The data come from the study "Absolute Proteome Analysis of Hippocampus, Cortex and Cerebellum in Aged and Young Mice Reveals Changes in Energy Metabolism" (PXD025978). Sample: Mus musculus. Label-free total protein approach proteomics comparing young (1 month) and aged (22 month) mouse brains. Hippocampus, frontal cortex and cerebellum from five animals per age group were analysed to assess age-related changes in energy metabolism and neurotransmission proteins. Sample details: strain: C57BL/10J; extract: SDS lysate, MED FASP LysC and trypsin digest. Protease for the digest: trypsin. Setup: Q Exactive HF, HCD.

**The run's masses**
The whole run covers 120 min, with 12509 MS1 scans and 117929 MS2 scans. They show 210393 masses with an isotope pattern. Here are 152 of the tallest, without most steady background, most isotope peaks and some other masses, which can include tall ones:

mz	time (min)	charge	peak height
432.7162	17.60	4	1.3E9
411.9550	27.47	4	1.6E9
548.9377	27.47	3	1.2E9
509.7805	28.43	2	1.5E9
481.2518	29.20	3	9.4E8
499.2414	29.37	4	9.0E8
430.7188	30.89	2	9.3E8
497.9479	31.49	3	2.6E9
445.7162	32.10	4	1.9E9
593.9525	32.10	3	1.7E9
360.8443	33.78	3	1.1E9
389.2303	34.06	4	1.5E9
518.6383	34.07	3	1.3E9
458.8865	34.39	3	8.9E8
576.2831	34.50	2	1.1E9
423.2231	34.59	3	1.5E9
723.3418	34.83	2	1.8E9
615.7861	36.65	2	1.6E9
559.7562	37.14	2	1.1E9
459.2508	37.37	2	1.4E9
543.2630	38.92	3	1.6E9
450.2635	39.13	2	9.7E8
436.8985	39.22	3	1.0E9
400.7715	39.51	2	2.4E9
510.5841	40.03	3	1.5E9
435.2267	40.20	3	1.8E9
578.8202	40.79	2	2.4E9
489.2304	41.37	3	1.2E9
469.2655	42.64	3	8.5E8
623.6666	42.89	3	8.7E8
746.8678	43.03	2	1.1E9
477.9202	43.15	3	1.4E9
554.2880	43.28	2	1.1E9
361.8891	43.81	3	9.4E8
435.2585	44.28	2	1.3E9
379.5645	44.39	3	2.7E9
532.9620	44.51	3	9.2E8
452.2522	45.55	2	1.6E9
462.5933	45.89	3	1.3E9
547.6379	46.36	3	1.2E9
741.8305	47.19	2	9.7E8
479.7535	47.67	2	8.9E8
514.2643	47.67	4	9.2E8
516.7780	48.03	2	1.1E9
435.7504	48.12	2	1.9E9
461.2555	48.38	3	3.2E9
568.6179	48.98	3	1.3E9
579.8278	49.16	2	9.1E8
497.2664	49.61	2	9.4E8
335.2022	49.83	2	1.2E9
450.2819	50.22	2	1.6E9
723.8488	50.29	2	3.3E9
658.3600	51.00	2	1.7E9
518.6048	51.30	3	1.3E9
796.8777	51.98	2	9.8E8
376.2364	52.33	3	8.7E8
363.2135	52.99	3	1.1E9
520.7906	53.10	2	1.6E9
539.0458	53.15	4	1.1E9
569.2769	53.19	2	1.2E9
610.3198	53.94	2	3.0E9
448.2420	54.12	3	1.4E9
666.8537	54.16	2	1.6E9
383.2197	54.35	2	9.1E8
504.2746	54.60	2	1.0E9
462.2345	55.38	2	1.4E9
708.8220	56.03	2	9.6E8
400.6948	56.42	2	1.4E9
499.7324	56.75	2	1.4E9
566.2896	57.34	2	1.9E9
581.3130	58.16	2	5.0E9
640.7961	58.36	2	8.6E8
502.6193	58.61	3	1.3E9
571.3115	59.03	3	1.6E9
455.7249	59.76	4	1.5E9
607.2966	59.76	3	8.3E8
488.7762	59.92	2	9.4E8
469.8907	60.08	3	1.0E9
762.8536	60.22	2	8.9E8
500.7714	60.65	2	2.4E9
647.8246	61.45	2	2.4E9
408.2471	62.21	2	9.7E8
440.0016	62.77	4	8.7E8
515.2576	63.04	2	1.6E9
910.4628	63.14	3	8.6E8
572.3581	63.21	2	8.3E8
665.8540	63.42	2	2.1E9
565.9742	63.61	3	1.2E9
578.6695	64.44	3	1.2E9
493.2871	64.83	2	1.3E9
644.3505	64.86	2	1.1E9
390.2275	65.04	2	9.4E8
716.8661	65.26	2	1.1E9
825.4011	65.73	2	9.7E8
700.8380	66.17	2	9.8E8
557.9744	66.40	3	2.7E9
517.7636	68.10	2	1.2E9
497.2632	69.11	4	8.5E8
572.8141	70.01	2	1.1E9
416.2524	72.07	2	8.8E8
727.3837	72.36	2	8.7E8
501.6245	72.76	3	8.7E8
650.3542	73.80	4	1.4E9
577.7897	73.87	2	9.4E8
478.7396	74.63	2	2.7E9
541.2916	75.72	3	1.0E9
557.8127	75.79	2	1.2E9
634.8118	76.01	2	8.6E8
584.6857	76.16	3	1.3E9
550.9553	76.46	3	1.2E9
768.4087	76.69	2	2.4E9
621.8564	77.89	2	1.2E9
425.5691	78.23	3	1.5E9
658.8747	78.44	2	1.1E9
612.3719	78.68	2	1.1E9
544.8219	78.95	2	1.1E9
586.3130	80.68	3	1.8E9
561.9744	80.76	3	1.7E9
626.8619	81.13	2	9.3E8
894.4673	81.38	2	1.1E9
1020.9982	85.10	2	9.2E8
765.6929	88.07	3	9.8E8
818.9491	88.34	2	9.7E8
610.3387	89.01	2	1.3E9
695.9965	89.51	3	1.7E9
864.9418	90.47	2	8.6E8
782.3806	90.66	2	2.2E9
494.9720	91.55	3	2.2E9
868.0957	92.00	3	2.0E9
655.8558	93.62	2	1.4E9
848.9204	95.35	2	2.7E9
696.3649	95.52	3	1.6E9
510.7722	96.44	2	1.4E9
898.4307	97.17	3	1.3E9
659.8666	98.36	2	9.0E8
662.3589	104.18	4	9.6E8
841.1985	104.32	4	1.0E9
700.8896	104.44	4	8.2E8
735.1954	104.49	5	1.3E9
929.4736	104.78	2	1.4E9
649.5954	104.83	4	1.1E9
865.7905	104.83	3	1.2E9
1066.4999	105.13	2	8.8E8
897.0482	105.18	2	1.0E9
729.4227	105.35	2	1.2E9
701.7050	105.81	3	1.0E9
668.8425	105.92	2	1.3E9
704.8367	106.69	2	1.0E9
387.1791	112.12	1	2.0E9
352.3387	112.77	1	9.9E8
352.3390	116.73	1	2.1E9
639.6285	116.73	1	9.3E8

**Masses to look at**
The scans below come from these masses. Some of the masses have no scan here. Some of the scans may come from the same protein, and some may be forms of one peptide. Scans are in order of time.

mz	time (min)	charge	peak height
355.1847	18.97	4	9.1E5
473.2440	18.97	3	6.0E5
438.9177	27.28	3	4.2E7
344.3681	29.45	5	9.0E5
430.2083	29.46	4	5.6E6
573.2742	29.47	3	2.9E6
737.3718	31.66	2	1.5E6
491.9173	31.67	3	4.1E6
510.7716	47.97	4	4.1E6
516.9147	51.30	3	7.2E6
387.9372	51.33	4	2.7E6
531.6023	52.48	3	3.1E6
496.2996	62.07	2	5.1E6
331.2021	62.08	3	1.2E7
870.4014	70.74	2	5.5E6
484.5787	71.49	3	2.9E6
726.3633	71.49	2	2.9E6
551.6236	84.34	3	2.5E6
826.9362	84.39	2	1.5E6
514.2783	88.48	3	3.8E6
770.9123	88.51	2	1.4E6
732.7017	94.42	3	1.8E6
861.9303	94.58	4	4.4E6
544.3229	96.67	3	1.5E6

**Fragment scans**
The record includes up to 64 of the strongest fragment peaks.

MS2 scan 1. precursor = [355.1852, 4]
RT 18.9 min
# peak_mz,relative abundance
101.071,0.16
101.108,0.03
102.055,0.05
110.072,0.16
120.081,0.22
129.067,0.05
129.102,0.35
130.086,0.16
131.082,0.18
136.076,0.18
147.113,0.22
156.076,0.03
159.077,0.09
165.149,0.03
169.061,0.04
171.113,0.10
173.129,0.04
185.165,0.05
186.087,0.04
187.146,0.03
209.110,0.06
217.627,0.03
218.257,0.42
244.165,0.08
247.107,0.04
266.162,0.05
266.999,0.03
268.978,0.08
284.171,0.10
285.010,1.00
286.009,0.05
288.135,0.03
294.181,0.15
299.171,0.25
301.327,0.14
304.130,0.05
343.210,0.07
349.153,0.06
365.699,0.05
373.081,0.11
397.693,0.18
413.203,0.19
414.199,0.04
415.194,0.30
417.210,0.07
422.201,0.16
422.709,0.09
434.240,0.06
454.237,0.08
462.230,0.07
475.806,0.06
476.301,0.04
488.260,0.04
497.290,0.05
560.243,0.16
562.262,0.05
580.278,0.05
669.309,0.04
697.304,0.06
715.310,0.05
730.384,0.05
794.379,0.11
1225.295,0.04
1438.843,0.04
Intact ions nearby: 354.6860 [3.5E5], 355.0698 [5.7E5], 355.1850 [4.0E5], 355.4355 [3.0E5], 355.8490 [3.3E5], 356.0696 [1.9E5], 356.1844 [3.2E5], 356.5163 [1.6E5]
Explained peaks:
y1	147.113
y2	284.171
y7++	422.201
b2	171.113
b3	299.171
b4	462.230
y1-H2O	129.102
y1-NH3	130.086
y2-H2O	266.162
y7-H2O++	413.203
a4	434.240
internal-GQY	349.153
imm. Q	101.071
imm. K	101.108
imm. H	110.072
imm. Y	136.076
Rank 1: IGQYLSSNRDHK, 99%

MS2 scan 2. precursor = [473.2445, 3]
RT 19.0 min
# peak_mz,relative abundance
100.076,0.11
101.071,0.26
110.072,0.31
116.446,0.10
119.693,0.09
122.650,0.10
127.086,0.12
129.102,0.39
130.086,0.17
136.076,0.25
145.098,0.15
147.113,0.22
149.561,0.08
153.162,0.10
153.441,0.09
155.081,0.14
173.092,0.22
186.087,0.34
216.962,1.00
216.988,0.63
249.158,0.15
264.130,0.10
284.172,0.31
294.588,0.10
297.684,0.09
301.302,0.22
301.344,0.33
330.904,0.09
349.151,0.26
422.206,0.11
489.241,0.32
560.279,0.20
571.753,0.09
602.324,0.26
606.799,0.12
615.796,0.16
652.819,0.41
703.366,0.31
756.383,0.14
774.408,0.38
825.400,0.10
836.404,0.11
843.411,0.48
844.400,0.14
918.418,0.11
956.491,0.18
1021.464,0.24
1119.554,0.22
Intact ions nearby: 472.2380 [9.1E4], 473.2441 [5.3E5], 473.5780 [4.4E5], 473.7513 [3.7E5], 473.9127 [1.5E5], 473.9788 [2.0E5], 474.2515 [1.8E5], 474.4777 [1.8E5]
The same neutral mass as scan 1, at another charge and at about the same time. Shared peaks include that scan's y1, y2 and y7++.
Explained peaks:
y1	147.113
y2	284.172
y6	756.383
y7	843.411
y7++	422.206
y8	956.491
y9	1119.554
y9++	560.279
y11++	652.819
y1-H2O	129.102
y1-NH3	130.086
y7-H2O	825.400
y10-NH3++	615.796
internal-GQY	349.151
imm. Q	101.071
imm. H	110.072
imm. Y	136.076
Rank 1: IGQYLSSNRDHK, 99%

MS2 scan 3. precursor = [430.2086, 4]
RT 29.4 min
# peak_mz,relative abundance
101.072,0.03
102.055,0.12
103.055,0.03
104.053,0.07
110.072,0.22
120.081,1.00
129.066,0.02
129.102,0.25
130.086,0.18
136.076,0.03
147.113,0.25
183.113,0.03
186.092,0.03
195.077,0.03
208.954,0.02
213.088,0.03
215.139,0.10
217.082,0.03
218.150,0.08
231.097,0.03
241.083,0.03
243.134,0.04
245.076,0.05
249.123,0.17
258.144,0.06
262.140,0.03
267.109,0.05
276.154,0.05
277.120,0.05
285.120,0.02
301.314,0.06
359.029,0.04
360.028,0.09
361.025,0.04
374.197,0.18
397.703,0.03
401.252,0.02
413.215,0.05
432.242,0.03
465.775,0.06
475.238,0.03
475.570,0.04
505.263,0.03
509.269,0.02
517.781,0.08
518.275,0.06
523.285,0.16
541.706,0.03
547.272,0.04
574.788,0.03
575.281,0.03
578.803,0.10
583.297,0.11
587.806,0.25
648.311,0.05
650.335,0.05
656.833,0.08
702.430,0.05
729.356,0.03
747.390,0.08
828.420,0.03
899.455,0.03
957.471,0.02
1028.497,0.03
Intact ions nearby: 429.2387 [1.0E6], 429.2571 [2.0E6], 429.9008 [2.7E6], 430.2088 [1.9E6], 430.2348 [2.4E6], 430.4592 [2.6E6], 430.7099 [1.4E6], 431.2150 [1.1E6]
Explained peaks:
y1	147.113
y2	276.154
y3	413.215
y8++	517.781
y9++	583.297
y10++	656.833
b2	277.120
y1-H2O	129.102
y1-NH3	130.086
y2-H2O	258.144
y8-NH3++	509.269
y9-NH3++	574.788
y10-NH3++	648.311
a2	249.123
internal-HE	267.109
imm. Q	101.072
imm. E	102.055
imm. M	104.053
imm. H	110.072
imm. F	120.081
Rank 1: FEEFMTRHQVHEK, 99%

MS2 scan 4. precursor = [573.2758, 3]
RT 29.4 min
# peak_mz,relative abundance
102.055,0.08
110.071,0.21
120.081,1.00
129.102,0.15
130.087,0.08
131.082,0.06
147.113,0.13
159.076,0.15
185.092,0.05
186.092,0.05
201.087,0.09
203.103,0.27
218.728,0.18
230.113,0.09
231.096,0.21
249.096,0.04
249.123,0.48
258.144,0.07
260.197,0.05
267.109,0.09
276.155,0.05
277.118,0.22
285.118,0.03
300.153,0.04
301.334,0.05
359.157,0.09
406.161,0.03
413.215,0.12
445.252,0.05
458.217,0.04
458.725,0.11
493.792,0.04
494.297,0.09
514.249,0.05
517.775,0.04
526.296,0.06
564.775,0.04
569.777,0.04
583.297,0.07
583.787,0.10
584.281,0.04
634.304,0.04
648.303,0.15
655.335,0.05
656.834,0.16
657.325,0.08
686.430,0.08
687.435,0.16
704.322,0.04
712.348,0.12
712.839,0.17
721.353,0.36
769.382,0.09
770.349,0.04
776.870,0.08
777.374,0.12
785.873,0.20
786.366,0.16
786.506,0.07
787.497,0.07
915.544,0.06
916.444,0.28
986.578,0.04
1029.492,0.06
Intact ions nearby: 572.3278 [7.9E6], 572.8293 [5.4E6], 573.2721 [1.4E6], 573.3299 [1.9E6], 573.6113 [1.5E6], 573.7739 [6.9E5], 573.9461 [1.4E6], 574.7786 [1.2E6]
The same neutral mass as scan 3, in a different charge state and at about the same time. The peaks in common include that scan's b2, y1, y2, y3, y8++, y9++ and y10++.
Explained peaks:
y1	147.113
y2	276.155
y3	413.215
y8++	517.775
y9++	583.297
y10++	656.834
y11++	721.353
y12++	785.873
b2	277.118
b3	406.161
b12++	786.366
y1-H2O	129.102
y1-NH3	130.087
y2-H2O	258.144
y11-H2O++	712.348
y12-H2O++	776.870
a2	249.123
internal-HE-H2O	249.096
internal-HE	267.109
imm. E	102.055
imm. H	110.071
imm. F	120.081
y12-H2O++ isotope	777.374
Rank 1: FEEFMTRHQVHEK, 99%

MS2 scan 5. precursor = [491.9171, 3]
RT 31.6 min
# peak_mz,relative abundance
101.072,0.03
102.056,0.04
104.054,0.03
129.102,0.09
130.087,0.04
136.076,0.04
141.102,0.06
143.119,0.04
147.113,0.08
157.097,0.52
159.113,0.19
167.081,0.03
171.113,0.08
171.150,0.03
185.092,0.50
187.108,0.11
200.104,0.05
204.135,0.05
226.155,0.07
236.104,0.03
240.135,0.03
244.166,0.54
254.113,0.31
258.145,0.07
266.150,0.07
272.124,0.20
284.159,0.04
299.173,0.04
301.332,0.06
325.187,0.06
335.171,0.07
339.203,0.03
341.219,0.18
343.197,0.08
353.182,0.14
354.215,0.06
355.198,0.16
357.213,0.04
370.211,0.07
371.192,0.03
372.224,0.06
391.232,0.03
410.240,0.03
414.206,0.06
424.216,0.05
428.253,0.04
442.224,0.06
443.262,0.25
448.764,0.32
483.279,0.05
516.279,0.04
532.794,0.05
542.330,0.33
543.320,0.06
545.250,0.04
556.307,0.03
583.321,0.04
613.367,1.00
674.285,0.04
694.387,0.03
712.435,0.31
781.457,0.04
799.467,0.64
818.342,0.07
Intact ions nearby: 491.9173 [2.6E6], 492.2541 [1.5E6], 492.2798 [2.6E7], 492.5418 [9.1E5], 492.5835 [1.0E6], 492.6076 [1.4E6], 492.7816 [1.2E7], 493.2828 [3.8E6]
Explained peaks:
y1	147.113
y2	244.166
y3	341.219
y3++	171.113
y5	543.320
y7++	357.213
b3	414.206
b4	545.250
b7	818.342
y1-H2O	129.102
y1-NH3	130.087
y2-H2O	226.155
imm. Q	101.072
imm. E	102.056
imm. M	104.054
Rank 1: RQEMESGITTPPK, 99%

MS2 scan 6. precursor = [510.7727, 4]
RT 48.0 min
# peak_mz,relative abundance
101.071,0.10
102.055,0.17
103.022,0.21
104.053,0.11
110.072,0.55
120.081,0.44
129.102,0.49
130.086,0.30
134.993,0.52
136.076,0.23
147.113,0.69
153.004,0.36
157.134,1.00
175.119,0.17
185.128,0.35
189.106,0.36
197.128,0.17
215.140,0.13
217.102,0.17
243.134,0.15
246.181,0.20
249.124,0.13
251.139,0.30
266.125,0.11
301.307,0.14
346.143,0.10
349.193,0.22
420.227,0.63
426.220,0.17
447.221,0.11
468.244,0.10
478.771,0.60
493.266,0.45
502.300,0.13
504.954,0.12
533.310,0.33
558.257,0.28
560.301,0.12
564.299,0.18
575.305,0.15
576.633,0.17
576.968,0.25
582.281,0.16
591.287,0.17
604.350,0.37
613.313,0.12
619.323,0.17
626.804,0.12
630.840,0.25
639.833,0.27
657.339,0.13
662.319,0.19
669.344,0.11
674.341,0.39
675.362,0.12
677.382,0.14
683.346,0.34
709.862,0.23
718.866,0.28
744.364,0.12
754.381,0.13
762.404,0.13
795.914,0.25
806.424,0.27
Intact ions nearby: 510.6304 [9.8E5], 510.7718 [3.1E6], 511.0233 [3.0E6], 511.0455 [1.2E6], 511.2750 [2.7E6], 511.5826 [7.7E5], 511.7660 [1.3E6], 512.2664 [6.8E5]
Explained peaks:
y1	147.113
y2	246.181
y3	349.193
y4	420.227
y5	533.310
y6	604.350
y16++	795.914
y17+++	576.633
y19+++	619.323
b2	185.128
b10++	468.244
b12++	575.305
b13++	639.833
b14++	683.346
b15++	718.866
b16++	754.381
y1-H2O	129.102
y1-NH3	130.086
b14-H2O++	674.341
b15-H2O++	709.862
a2	157.134
internal-LT-H2O	197.128
internal-LT	215.140
internal-AGH	266.125
imm. Q	101.071
imm. E	102.055
imm. H	110.072
y17+++ isotope	576.968
Rank 1: ALAGHGGSRQLTESAAIACVK, 99%

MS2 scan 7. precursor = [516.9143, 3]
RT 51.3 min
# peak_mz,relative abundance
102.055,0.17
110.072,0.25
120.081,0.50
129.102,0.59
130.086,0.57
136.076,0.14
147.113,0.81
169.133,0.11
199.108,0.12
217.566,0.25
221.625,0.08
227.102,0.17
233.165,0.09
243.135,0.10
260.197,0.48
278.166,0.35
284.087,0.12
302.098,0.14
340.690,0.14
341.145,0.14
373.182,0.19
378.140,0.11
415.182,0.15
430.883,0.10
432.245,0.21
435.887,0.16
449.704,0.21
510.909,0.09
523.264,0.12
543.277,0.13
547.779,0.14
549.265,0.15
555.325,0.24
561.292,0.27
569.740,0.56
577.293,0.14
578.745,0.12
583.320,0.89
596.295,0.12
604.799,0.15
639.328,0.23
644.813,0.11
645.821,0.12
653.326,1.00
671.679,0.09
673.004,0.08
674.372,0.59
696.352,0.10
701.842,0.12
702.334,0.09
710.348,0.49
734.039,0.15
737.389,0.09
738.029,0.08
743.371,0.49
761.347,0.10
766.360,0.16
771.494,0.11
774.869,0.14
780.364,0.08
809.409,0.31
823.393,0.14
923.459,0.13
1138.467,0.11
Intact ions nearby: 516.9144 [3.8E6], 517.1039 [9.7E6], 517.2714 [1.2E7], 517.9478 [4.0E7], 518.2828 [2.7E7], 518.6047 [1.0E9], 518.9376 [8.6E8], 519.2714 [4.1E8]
Explained peaks:
y1	147.113
y9++	577.293
y10++	645.821
y10+++	430.883
y11++	710.348
b9++	578.745
y1-H2O	129.102
y1-NH3	130.086
y11-NH3++	701.842
b3-H2O	378.140
b9-H2O	1138.467
b9-H2O++	569.740
a1	102.055
parent-H2O+++	510.909
parent++	774.869
imm. H	110.072
imm. F	120.081
Rank 1: EEHMRPFNDFVK, 90%

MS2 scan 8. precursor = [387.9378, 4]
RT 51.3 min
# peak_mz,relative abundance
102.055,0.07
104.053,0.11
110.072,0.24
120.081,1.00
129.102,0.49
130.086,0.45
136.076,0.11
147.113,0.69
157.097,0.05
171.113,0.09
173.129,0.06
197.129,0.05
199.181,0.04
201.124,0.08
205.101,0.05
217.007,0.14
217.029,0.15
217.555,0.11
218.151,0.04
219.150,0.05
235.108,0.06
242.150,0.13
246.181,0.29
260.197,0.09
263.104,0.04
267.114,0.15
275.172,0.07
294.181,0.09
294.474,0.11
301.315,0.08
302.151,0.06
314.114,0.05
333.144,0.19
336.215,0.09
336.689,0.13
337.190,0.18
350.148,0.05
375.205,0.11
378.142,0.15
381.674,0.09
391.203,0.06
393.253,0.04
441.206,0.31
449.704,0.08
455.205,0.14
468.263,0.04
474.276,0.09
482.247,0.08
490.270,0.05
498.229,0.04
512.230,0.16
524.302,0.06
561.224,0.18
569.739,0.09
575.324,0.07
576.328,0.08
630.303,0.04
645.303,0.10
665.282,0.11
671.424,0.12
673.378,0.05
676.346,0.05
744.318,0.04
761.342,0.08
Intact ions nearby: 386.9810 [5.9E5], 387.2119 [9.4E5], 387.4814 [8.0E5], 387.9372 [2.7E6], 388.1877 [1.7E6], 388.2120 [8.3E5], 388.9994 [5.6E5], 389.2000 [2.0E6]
Explained peaks:
y1	147.113
y2	246.181
y3	393.253
y3++	197.129
y1-H2O	129.102
y1-NH3	130.086
y4-H2O	490.270
b3-H2O	378.142
b5-H2O	665.282
b5-H2O++	333.144
b6-H2O++	381.674
b7-H2O++	455.205
b8-H2O++	512.230
b9-H2O++	569.739
a1	102.055
internal-DF-CO	235.108
internal-DF	263.104
imm. M	104.053
imm. H	110.072
imm. F	120.081
Rank 1: EEHMRPFNDFVK, 90%

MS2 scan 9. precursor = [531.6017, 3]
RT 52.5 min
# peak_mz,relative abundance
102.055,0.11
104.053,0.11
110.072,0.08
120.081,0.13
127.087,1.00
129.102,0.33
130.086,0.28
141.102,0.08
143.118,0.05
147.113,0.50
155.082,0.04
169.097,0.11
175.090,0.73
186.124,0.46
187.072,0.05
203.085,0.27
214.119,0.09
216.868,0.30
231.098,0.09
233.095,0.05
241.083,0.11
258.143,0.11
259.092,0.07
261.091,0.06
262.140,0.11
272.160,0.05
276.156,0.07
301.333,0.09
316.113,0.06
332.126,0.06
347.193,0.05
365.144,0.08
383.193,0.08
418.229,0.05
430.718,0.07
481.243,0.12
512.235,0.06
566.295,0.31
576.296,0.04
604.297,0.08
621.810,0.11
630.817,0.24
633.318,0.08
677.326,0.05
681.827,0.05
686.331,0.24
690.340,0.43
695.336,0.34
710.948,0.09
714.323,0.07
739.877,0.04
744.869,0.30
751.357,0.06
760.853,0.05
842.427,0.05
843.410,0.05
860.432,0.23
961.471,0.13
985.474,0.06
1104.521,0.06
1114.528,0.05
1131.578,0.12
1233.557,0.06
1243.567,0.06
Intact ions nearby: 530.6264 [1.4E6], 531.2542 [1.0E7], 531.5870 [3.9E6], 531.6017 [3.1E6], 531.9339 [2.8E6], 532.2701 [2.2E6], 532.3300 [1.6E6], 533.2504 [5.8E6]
Explained peaks:
y1	147.113
y2	276.156
y3	347.193
y4	418.229
y6	604.297
y7	751.357
y10++	576.296
y11++	633.318
y12++	690.340
y13++	739.877
b2	214.119
b7	842.427
y1-H2O	129.102
y1-NH3	130.086
y2-H2O	258.143
y12-NH3++	681.827
a2	186.124
imm. E	102.055
imm. M	104.053
imm. F	120.081
Rank 1: NVNNMRIFGEAAEK, 99%

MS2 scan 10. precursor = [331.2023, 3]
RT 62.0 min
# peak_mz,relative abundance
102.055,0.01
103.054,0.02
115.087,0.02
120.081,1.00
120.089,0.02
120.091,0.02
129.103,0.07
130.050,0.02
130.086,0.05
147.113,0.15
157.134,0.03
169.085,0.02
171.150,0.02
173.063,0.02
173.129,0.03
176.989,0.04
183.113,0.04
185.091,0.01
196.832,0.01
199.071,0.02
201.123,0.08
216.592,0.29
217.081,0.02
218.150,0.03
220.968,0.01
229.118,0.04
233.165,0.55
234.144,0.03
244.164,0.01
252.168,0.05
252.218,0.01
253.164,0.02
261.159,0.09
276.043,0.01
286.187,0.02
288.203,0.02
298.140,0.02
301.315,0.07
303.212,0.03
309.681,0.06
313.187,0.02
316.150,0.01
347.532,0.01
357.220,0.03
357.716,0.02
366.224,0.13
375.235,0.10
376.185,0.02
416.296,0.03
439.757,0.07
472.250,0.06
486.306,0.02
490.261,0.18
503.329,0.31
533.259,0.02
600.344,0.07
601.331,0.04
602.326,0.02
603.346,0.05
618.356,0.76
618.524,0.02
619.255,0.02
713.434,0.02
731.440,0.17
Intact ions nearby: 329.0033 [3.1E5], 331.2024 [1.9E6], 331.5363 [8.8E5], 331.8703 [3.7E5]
Explained peaks:
y1	147.113
y2	303.212
y3	416.296
y4	503.329
y4++	252.168
y5	618.356
y5++	309.681
y6	731.440
y6++	366.224
y7++	439.757
b2	261.159
y1-H2O	129.103
y1-NH3	130.086
y2-NH3	286.187
y4-NH3	486.306
y5-H2O	600.344
y5-NH3	601.331
y6-H2O	713.434
y6-H2O++	357.220
a2	233.165
internal-SL-CO	173.129
internal-SL-H2O	183.113
internal-SL	201.123
internal-LD	229.118
internal-LDS-H2O	298.140
internal-LDS	316.150
internal-FLD	376.185
internal-DSLR	472.250
imm. F	120.081
Rank 1: LFLDSLRK, 99%

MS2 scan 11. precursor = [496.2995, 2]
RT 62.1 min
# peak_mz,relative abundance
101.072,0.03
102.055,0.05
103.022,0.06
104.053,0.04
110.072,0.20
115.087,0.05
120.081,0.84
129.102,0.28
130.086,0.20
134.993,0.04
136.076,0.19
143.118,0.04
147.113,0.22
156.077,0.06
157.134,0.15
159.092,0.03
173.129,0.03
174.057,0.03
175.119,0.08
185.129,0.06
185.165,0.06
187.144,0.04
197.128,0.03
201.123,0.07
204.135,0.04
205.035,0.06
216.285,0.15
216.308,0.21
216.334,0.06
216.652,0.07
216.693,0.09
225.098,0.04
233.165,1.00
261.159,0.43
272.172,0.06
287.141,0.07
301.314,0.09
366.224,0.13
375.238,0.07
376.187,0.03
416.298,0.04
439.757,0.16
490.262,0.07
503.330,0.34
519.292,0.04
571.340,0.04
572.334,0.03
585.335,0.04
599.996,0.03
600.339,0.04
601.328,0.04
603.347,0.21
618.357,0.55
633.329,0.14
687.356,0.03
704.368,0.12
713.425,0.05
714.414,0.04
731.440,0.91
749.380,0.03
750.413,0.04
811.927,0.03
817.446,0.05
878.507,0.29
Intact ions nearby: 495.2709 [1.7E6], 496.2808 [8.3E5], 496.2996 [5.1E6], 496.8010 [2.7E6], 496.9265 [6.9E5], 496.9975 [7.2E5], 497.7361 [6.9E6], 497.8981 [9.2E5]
Same neutral mass as scan 10, at another charge and at about the same time. The peaks in common include that scan's b2, y1, y3, y4, y5, y6, y6++ and y7++.
Explained peaks:
y1	147.113
y3	416.298
y4	503.330
y5	618.357
y6	731.440
y6++	366.224
y7	878.507
y7++	439.757
b2	261.159
y1-H2O	129.102
y1-NH3	130.086
y5-H2O	600.339
y5-NH3	601.328
y6-H2O	713.425
y6-NH3	714.414
a2	233.165
internal-SL-CO	173.129
internal-SL	201.123
internal-FLD	376.187
imm. F	120.081
Rank 1: LFLDSLRK, 99%

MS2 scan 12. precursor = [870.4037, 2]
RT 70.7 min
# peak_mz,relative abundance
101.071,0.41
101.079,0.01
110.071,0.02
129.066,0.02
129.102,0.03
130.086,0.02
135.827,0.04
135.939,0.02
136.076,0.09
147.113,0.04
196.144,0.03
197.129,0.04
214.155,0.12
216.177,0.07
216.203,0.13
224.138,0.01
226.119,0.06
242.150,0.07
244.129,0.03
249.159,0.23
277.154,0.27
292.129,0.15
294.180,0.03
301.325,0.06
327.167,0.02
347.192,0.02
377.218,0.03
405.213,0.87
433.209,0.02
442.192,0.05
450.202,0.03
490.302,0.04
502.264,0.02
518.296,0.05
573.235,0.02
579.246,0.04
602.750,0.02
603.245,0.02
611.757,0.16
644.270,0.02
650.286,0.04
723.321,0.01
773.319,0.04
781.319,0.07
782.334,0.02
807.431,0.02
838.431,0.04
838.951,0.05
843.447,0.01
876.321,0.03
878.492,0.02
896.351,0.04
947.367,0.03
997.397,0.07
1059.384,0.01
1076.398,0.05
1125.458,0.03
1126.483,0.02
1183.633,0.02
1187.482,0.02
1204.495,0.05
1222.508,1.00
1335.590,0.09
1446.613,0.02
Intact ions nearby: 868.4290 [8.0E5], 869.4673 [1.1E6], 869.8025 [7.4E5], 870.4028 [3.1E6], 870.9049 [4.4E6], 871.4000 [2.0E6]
Explained peaks:
y1	147.113
y3	347.192
y4	450.202
y5	579.246
y6	650.286
y7	781.319
y8	896.351
y9	997.397
y10	1125.458
y11	1222.508
y11++	611.757
y12	1335.590
b2	277.154
b3	405.213
b4	518.296
y1-H2O	129.102
y1-NH3	130.086
y11-H2O	1204.495
y11-H2O++	602.750
y11-NH3++	603.245
y13-H2O++	723.321
a2	249.159
a3	377.218
a4	490.302
internal-QI-CO	214.155
internal-PQ	226.119
internal-QI	242.150
internal-YQ	292.129
internal-PQT	327.167
internal-PQTD	442.192
internal-YQIP	502.264
internal-PQTDM	573.235
internal-PQTDMA	644.270
imm. Q	101.071
imm. Y	136.076
Rank 1: LYQIPQTDMAECAEK, 99%

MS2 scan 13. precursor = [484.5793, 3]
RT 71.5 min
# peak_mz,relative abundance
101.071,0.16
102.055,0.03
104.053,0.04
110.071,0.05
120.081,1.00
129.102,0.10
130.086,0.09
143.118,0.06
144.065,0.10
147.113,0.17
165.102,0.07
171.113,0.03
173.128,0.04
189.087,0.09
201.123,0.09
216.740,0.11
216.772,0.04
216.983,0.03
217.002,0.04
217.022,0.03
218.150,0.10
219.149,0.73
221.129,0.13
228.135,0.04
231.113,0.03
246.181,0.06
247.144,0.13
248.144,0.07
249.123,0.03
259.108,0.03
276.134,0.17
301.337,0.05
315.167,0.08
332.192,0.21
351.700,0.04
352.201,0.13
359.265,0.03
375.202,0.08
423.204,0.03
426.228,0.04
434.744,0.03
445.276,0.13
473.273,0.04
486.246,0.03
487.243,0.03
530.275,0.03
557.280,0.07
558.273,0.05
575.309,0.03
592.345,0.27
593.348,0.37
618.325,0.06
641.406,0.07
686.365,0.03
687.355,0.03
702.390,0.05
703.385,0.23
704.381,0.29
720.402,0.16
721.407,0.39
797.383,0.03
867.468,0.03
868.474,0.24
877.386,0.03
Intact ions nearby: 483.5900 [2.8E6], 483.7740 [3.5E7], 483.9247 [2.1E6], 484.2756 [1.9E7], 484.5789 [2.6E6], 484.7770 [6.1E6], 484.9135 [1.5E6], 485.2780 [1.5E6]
Explained peaks:
y1	147.113
y2	246.181
y3	359.265
y6	720.402
y10++	618.325
y1-H2O	129.102
y1-NH3	130.086
y6-H2O	702.390
y6-H2O++	351.700
a2	189.087
imm. E	102.055
imm. M	104.053
Rank 1: DTMRLDETMLVK, 90%
Probably co-isolated: VFQFLNAK, 2+, precursor 483.77. Ions: y2 218.150, b2 247.144, y3 332.192, b3 375.202, y4 445.276, y5 592.345, y7 867.468

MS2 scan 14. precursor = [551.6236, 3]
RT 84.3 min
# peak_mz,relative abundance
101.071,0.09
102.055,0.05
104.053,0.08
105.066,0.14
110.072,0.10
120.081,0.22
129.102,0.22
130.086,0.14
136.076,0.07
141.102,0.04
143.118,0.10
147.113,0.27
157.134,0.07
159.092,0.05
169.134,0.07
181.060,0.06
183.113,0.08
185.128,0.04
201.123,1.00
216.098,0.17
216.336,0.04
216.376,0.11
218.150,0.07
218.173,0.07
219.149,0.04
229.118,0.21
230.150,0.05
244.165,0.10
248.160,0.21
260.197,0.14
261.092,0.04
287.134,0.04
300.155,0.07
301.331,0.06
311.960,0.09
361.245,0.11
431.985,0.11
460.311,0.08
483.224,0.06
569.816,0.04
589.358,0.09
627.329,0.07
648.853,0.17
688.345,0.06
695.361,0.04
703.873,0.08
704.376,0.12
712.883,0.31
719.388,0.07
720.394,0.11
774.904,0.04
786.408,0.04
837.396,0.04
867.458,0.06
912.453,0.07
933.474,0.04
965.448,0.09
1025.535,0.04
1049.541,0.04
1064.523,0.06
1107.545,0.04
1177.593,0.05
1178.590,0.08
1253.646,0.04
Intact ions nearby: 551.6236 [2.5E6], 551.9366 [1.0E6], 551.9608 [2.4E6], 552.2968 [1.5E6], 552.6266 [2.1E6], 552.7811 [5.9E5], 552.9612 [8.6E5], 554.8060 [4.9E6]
Explained peaks:
y1	147.113
y2	248.160
y3	361.245
y4	460.311
y5	589.358
y6	720.394
y7	867.458
y11++	648.853
y12++	712.883
b2	229.118
b7	786.408
b8	933.474
b9	1064.523
y1-H2O	129.102
y1-NH3	130.086
y2-H2O	230.150
y12-H2O++	703.873
y12-NH3++	704.376
a2	201.123
internal-ME	261.092
imm. Q	101.071
imm. E	102.055
imm. M	104.053
imm. F	120.081
Rank 1: DLQTRATFMEVLTK, 90%

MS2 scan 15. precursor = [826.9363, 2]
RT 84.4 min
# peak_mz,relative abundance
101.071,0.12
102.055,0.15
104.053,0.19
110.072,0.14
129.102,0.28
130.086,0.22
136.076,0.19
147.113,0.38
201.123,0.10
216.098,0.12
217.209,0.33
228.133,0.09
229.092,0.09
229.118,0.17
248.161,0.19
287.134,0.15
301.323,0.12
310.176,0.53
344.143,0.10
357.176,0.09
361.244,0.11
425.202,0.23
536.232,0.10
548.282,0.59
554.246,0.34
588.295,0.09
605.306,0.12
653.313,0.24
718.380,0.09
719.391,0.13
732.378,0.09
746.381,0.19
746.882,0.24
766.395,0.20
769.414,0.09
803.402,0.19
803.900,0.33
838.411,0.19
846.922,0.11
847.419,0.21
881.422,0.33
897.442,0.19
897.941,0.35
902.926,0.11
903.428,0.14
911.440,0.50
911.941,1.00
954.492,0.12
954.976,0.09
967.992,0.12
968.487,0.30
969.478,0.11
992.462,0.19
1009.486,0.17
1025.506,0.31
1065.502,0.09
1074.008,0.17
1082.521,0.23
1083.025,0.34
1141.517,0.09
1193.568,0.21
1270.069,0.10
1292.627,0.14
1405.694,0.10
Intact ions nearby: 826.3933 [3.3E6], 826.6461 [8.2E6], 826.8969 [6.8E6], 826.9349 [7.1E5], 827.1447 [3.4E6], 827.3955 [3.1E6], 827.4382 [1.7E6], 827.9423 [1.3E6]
Same neutral mass as scan 14, in a different charge state and at about the same time. Shared peaks include that scan's b2, y1, y2 and y3.
Explained peaks:
y1	147.113
y2	248.161
y3	361.244
b2	229.118
b3	357.176
b10	1193.568
b11	1292.627
y1-H2O	129.102
y1-NH3	130.086
a2	201.123
imm. Q	101.071
imm. E	102.055
imm. M	104.053
Rank 1: DLQTRATFMEVLTK, 99%

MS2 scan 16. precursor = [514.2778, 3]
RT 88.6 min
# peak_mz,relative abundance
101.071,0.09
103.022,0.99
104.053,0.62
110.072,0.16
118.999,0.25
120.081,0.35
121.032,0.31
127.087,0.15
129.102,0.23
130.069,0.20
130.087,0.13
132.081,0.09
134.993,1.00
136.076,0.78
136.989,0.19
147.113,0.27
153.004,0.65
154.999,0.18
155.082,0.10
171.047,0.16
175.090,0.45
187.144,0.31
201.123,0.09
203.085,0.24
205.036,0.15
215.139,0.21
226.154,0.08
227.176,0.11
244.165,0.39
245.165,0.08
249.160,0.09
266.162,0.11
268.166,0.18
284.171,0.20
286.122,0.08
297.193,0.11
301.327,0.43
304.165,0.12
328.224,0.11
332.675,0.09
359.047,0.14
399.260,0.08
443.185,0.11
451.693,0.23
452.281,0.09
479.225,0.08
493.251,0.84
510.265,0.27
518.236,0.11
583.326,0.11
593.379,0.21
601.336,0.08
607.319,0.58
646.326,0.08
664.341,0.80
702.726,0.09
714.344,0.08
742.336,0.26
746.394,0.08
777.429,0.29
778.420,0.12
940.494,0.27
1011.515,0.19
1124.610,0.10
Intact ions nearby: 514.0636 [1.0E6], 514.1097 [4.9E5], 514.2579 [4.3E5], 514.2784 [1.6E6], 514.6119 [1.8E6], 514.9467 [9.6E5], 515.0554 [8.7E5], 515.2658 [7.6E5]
Explained peaks:
y1	147.113
y2	284.171
y4	510.265
y5	607.319
y5++	304.165
y6	664.341
y6++	332.675
y7	777.429
y8	940.494
y9	1011.515
y10	1124.610
b2	203.085
b6	601.336
y1-H2O	129.102
y1-NH3	130.087
y2-H2O	266.162
y6-H2O	646.326
b3-H2O	286.122
b6-H2O	583.326
b7-H2O	746.394
a2	175.090
internal-LGP	268.166
internal-TLL	328.224
internal-ATLL	399.260
imm. M	104.053
imm. H	110.072
imm. Y	136.076
Rank 1: MATLLAYLGPPEHK, 99%

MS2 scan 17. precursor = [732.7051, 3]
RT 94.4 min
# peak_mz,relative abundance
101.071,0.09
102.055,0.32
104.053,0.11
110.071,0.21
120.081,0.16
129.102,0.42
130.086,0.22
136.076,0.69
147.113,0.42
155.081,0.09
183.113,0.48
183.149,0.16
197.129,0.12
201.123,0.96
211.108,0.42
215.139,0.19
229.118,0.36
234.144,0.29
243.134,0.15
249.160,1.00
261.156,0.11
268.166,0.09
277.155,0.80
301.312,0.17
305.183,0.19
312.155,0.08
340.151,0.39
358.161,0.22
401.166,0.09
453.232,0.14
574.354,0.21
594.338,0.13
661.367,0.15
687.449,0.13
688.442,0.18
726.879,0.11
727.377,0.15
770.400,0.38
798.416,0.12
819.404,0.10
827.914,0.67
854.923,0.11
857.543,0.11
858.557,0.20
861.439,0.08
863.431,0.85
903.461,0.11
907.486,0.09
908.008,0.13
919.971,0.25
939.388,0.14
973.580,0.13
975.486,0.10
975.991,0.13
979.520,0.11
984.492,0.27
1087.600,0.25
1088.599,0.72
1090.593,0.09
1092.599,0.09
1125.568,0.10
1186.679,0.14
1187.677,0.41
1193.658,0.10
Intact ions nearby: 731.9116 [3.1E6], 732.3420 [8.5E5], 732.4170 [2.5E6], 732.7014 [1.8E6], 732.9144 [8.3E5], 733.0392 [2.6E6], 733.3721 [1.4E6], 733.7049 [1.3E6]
Explained peaks:
y1	147.113
y2	234.144
y3	305.183
y9	979.520
y10	1092.599
y11	1193.658
y12++	661.367
y13++	726.879
y14++	770.400
y15++	827.914
y16++	863.431
y17++	919.971
y18++	984.492
b2	229.118
b3	358.161
y1-H2O	129.102
y1-NH3	130.086
y15-NH3++	819.404
y16-NH3++	854.923
y18-H2O++	975.486
y18-NH3++	975.991
b2-H2O	211.108
b3-H2O	340.151
b4-H2O	453.232
a1	102.055
a2	201.123
internal-TL-H2O	197.129
internal-TL	215.139
internal-EL	243.134
imm. Q	101.071
imm. M	104.053
imm. F	120.081
y13++ isotope	727.377
Rank 1: EVELADSMQTLFRGNSLASK, 99%

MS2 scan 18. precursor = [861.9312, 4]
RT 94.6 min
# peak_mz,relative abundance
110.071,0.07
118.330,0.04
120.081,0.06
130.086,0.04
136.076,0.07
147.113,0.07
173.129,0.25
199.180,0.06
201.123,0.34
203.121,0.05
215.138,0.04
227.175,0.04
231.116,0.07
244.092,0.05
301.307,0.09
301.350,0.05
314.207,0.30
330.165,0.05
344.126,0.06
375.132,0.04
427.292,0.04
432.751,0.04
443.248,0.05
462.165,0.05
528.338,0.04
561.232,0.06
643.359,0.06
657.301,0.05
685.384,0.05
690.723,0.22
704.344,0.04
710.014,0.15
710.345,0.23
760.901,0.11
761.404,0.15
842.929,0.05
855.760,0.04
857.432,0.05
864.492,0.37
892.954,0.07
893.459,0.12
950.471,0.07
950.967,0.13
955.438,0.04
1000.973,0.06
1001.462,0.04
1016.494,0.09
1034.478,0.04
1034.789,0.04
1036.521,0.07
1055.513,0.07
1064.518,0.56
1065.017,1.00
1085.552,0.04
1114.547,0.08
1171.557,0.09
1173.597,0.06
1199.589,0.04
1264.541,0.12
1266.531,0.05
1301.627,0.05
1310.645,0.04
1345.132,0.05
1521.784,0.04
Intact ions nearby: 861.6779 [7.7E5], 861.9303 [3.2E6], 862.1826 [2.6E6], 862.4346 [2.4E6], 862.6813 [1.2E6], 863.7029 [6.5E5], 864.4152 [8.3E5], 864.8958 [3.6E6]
Explained peaks:
y1	147.113
y7	864.492
y7++	432.751
y10	1173.597
y11	1310.645
y13++	760.901
y15++	892.954
y16++	950.471
y18++	1064.518
y18+++	710.014
b2	201.123
b3	314.207
b4	427.292
b5	528.338
b6	643.359
y1-NH3	130.086
y18-H2O++	1055.513
b10-H2O	1085.552
b11-H2O	1199.589
a2	173.129
parent-NH3++++	857.432
internal-LL-CO	199.180
internal-LT	215.138
internal-LL	227.175
internal-EN	244.092
internal-LTD	330.165
internal-PMD	344.126
internal-MEN	375.132
internal-LLTD	443.248
internal-SMEN	462.165
imm. H	110.071
imm. Y	136.076
y18+++ isotope	710.345
y13++ isotope	761.404
y15++ isotope	893.459
y16++ isotope	950.967
y18++ isotope	1065.017
Rank 1: SLLLTDISMENVPMDTYPIHHGDPSYRTLK with an M+1 precursor, 75%; or SLLLTDISMEN[Deamidated]VPMDTYPIHHGDPSYRTLK, 10%
Either deamidation, or the instrument picked a heavier isotope.

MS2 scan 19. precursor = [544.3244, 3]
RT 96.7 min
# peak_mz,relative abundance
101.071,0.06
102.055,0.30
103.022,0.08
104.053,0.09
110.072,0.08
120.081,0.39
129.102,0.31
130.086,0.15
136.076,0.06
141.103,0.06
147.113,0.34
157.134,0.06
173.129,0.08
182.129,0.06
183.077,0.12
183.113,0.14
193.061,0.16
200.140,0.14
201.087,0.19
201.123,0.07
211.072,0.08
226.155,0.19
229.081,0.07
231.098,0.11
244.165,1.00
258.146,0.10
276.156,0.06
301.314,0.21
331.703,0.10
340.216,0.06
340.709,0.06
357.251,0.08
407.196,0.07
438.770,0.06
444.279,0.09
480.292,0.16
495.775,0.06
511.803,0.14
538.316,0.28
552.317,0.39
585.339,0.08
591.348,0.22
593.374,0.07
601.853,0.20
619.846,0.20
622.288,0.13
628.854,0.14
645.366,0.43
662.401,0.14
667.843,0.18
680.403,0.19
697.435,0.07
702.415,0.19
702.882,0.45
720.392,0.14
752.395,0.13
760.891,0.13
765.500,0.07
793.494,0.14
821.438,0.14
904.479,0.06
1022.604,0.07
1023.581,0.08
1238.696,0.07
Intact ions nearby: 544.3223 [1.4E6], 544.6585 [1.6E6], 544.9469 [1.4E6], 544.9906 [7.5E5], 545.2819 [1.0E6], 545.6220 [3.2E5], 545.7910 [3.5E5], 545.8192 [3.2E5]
Explained peaks:
y1	147.113
y2	244.165
y3	357.251
y4	444.279
y5	591.348
y6	720.392
y7	821.438
y12++	702.415
b6	697.435
y1-H2O	129.102
y1-NH3	130.086
y2-H2O	226.155
b4-NH3	480.292
b5-NH3	593.374
b6-NH3	680.403
b6-H2O++	340.216
b6-NH3++	340.709
b7-NH3	793.494
b9-H2O	1022.604
b9-NH3	1023.581
b9-H2O++	511.803
b10-H2O++	585.339
b11-H2O++	628.854
a1	101.071
a2	200.140
parent-H2O+++	538.316
internal-LS-CO	173.129
internal-LS-H2O	183.113
internal-LS	201.123
internal-TE	231.098
imm. E	102.055
imm. F	120.081
Rank 1: QVLRLSLTEFSLPK, 99%

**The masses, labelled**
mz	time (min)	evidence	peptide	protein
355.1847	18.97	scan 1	IGQYLSSNRDHK	Nf1
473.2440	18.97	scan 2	IGQYLSSNRDHK	Nf1
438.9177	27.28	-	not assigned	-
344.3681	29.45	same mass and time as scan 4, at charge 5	FEEFMTRHQVHEK	Nf1
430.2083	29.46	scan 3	FEEFMTRHQVHEK	Nf1
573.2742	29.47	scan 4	FEEFMTRHQVHEK	Nf1
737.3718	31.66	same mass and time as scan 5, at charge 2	RQEMESGITTPPK	Nf1
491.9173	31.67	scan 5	RQEMESGITTPPK	Nf1
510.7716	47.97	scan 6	ALAGHGGSRQLTESAAIACVK	Nf1
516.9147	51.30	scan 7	EEHMRPFNDFVK	Nf1
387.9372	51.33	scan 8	EEHMRPFNDFVK	Nf1
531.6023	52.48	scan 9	NVNNMRIFGEAAEK	Nf1
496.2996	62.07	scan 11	LFLDSLRK	Nf1
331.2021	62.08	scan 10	LFLDSLRK	Nf1
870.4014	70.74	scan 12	LYQIPQTDMAECAEK	Nf1
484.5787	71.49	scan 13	DTMRLDETMLVK	Nf1
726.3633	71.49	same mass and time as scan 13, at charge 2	DTMRLDETMLVK	Nf1
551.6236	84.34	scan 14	DLQTRATFMEVLTK	Nf1
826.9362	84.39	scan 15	DLQTRATFMEVLTK	Nf1
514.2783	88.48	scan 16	MATLLAYLGPPEHK	Nf1
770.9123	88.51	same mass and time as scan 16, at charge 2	MATLLAYLGPPEHK	Nf1
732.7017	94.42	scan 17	EVELADSMQTLFRGNSLASK	Nf1
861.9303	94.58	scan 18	SLLLTDISMENVPMDTYPIHHGDPSYRTLK with an M+1 precursor (uncertain)	Nf1
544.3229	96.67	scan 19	QVLRLSLTEFSLPK	Nf1

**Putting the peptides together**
- Scans 1, 2, 3, 4, 5, 6, 7, 8, 9, 10, 11, 12, 13, 14, 15, 16, 17, 18 and 19: 14 peptides of Neurofibromin (Nf1, Q04690). These scans cover residues 64-77, 100-111, 234-248, 298-326, 1174-1187, 1266-1285, 1460-1471, 1520-1531, 1541-1554, 1571-1583, 2149-2162, 2462-2491 and 2558-2570 of its 2841 residues.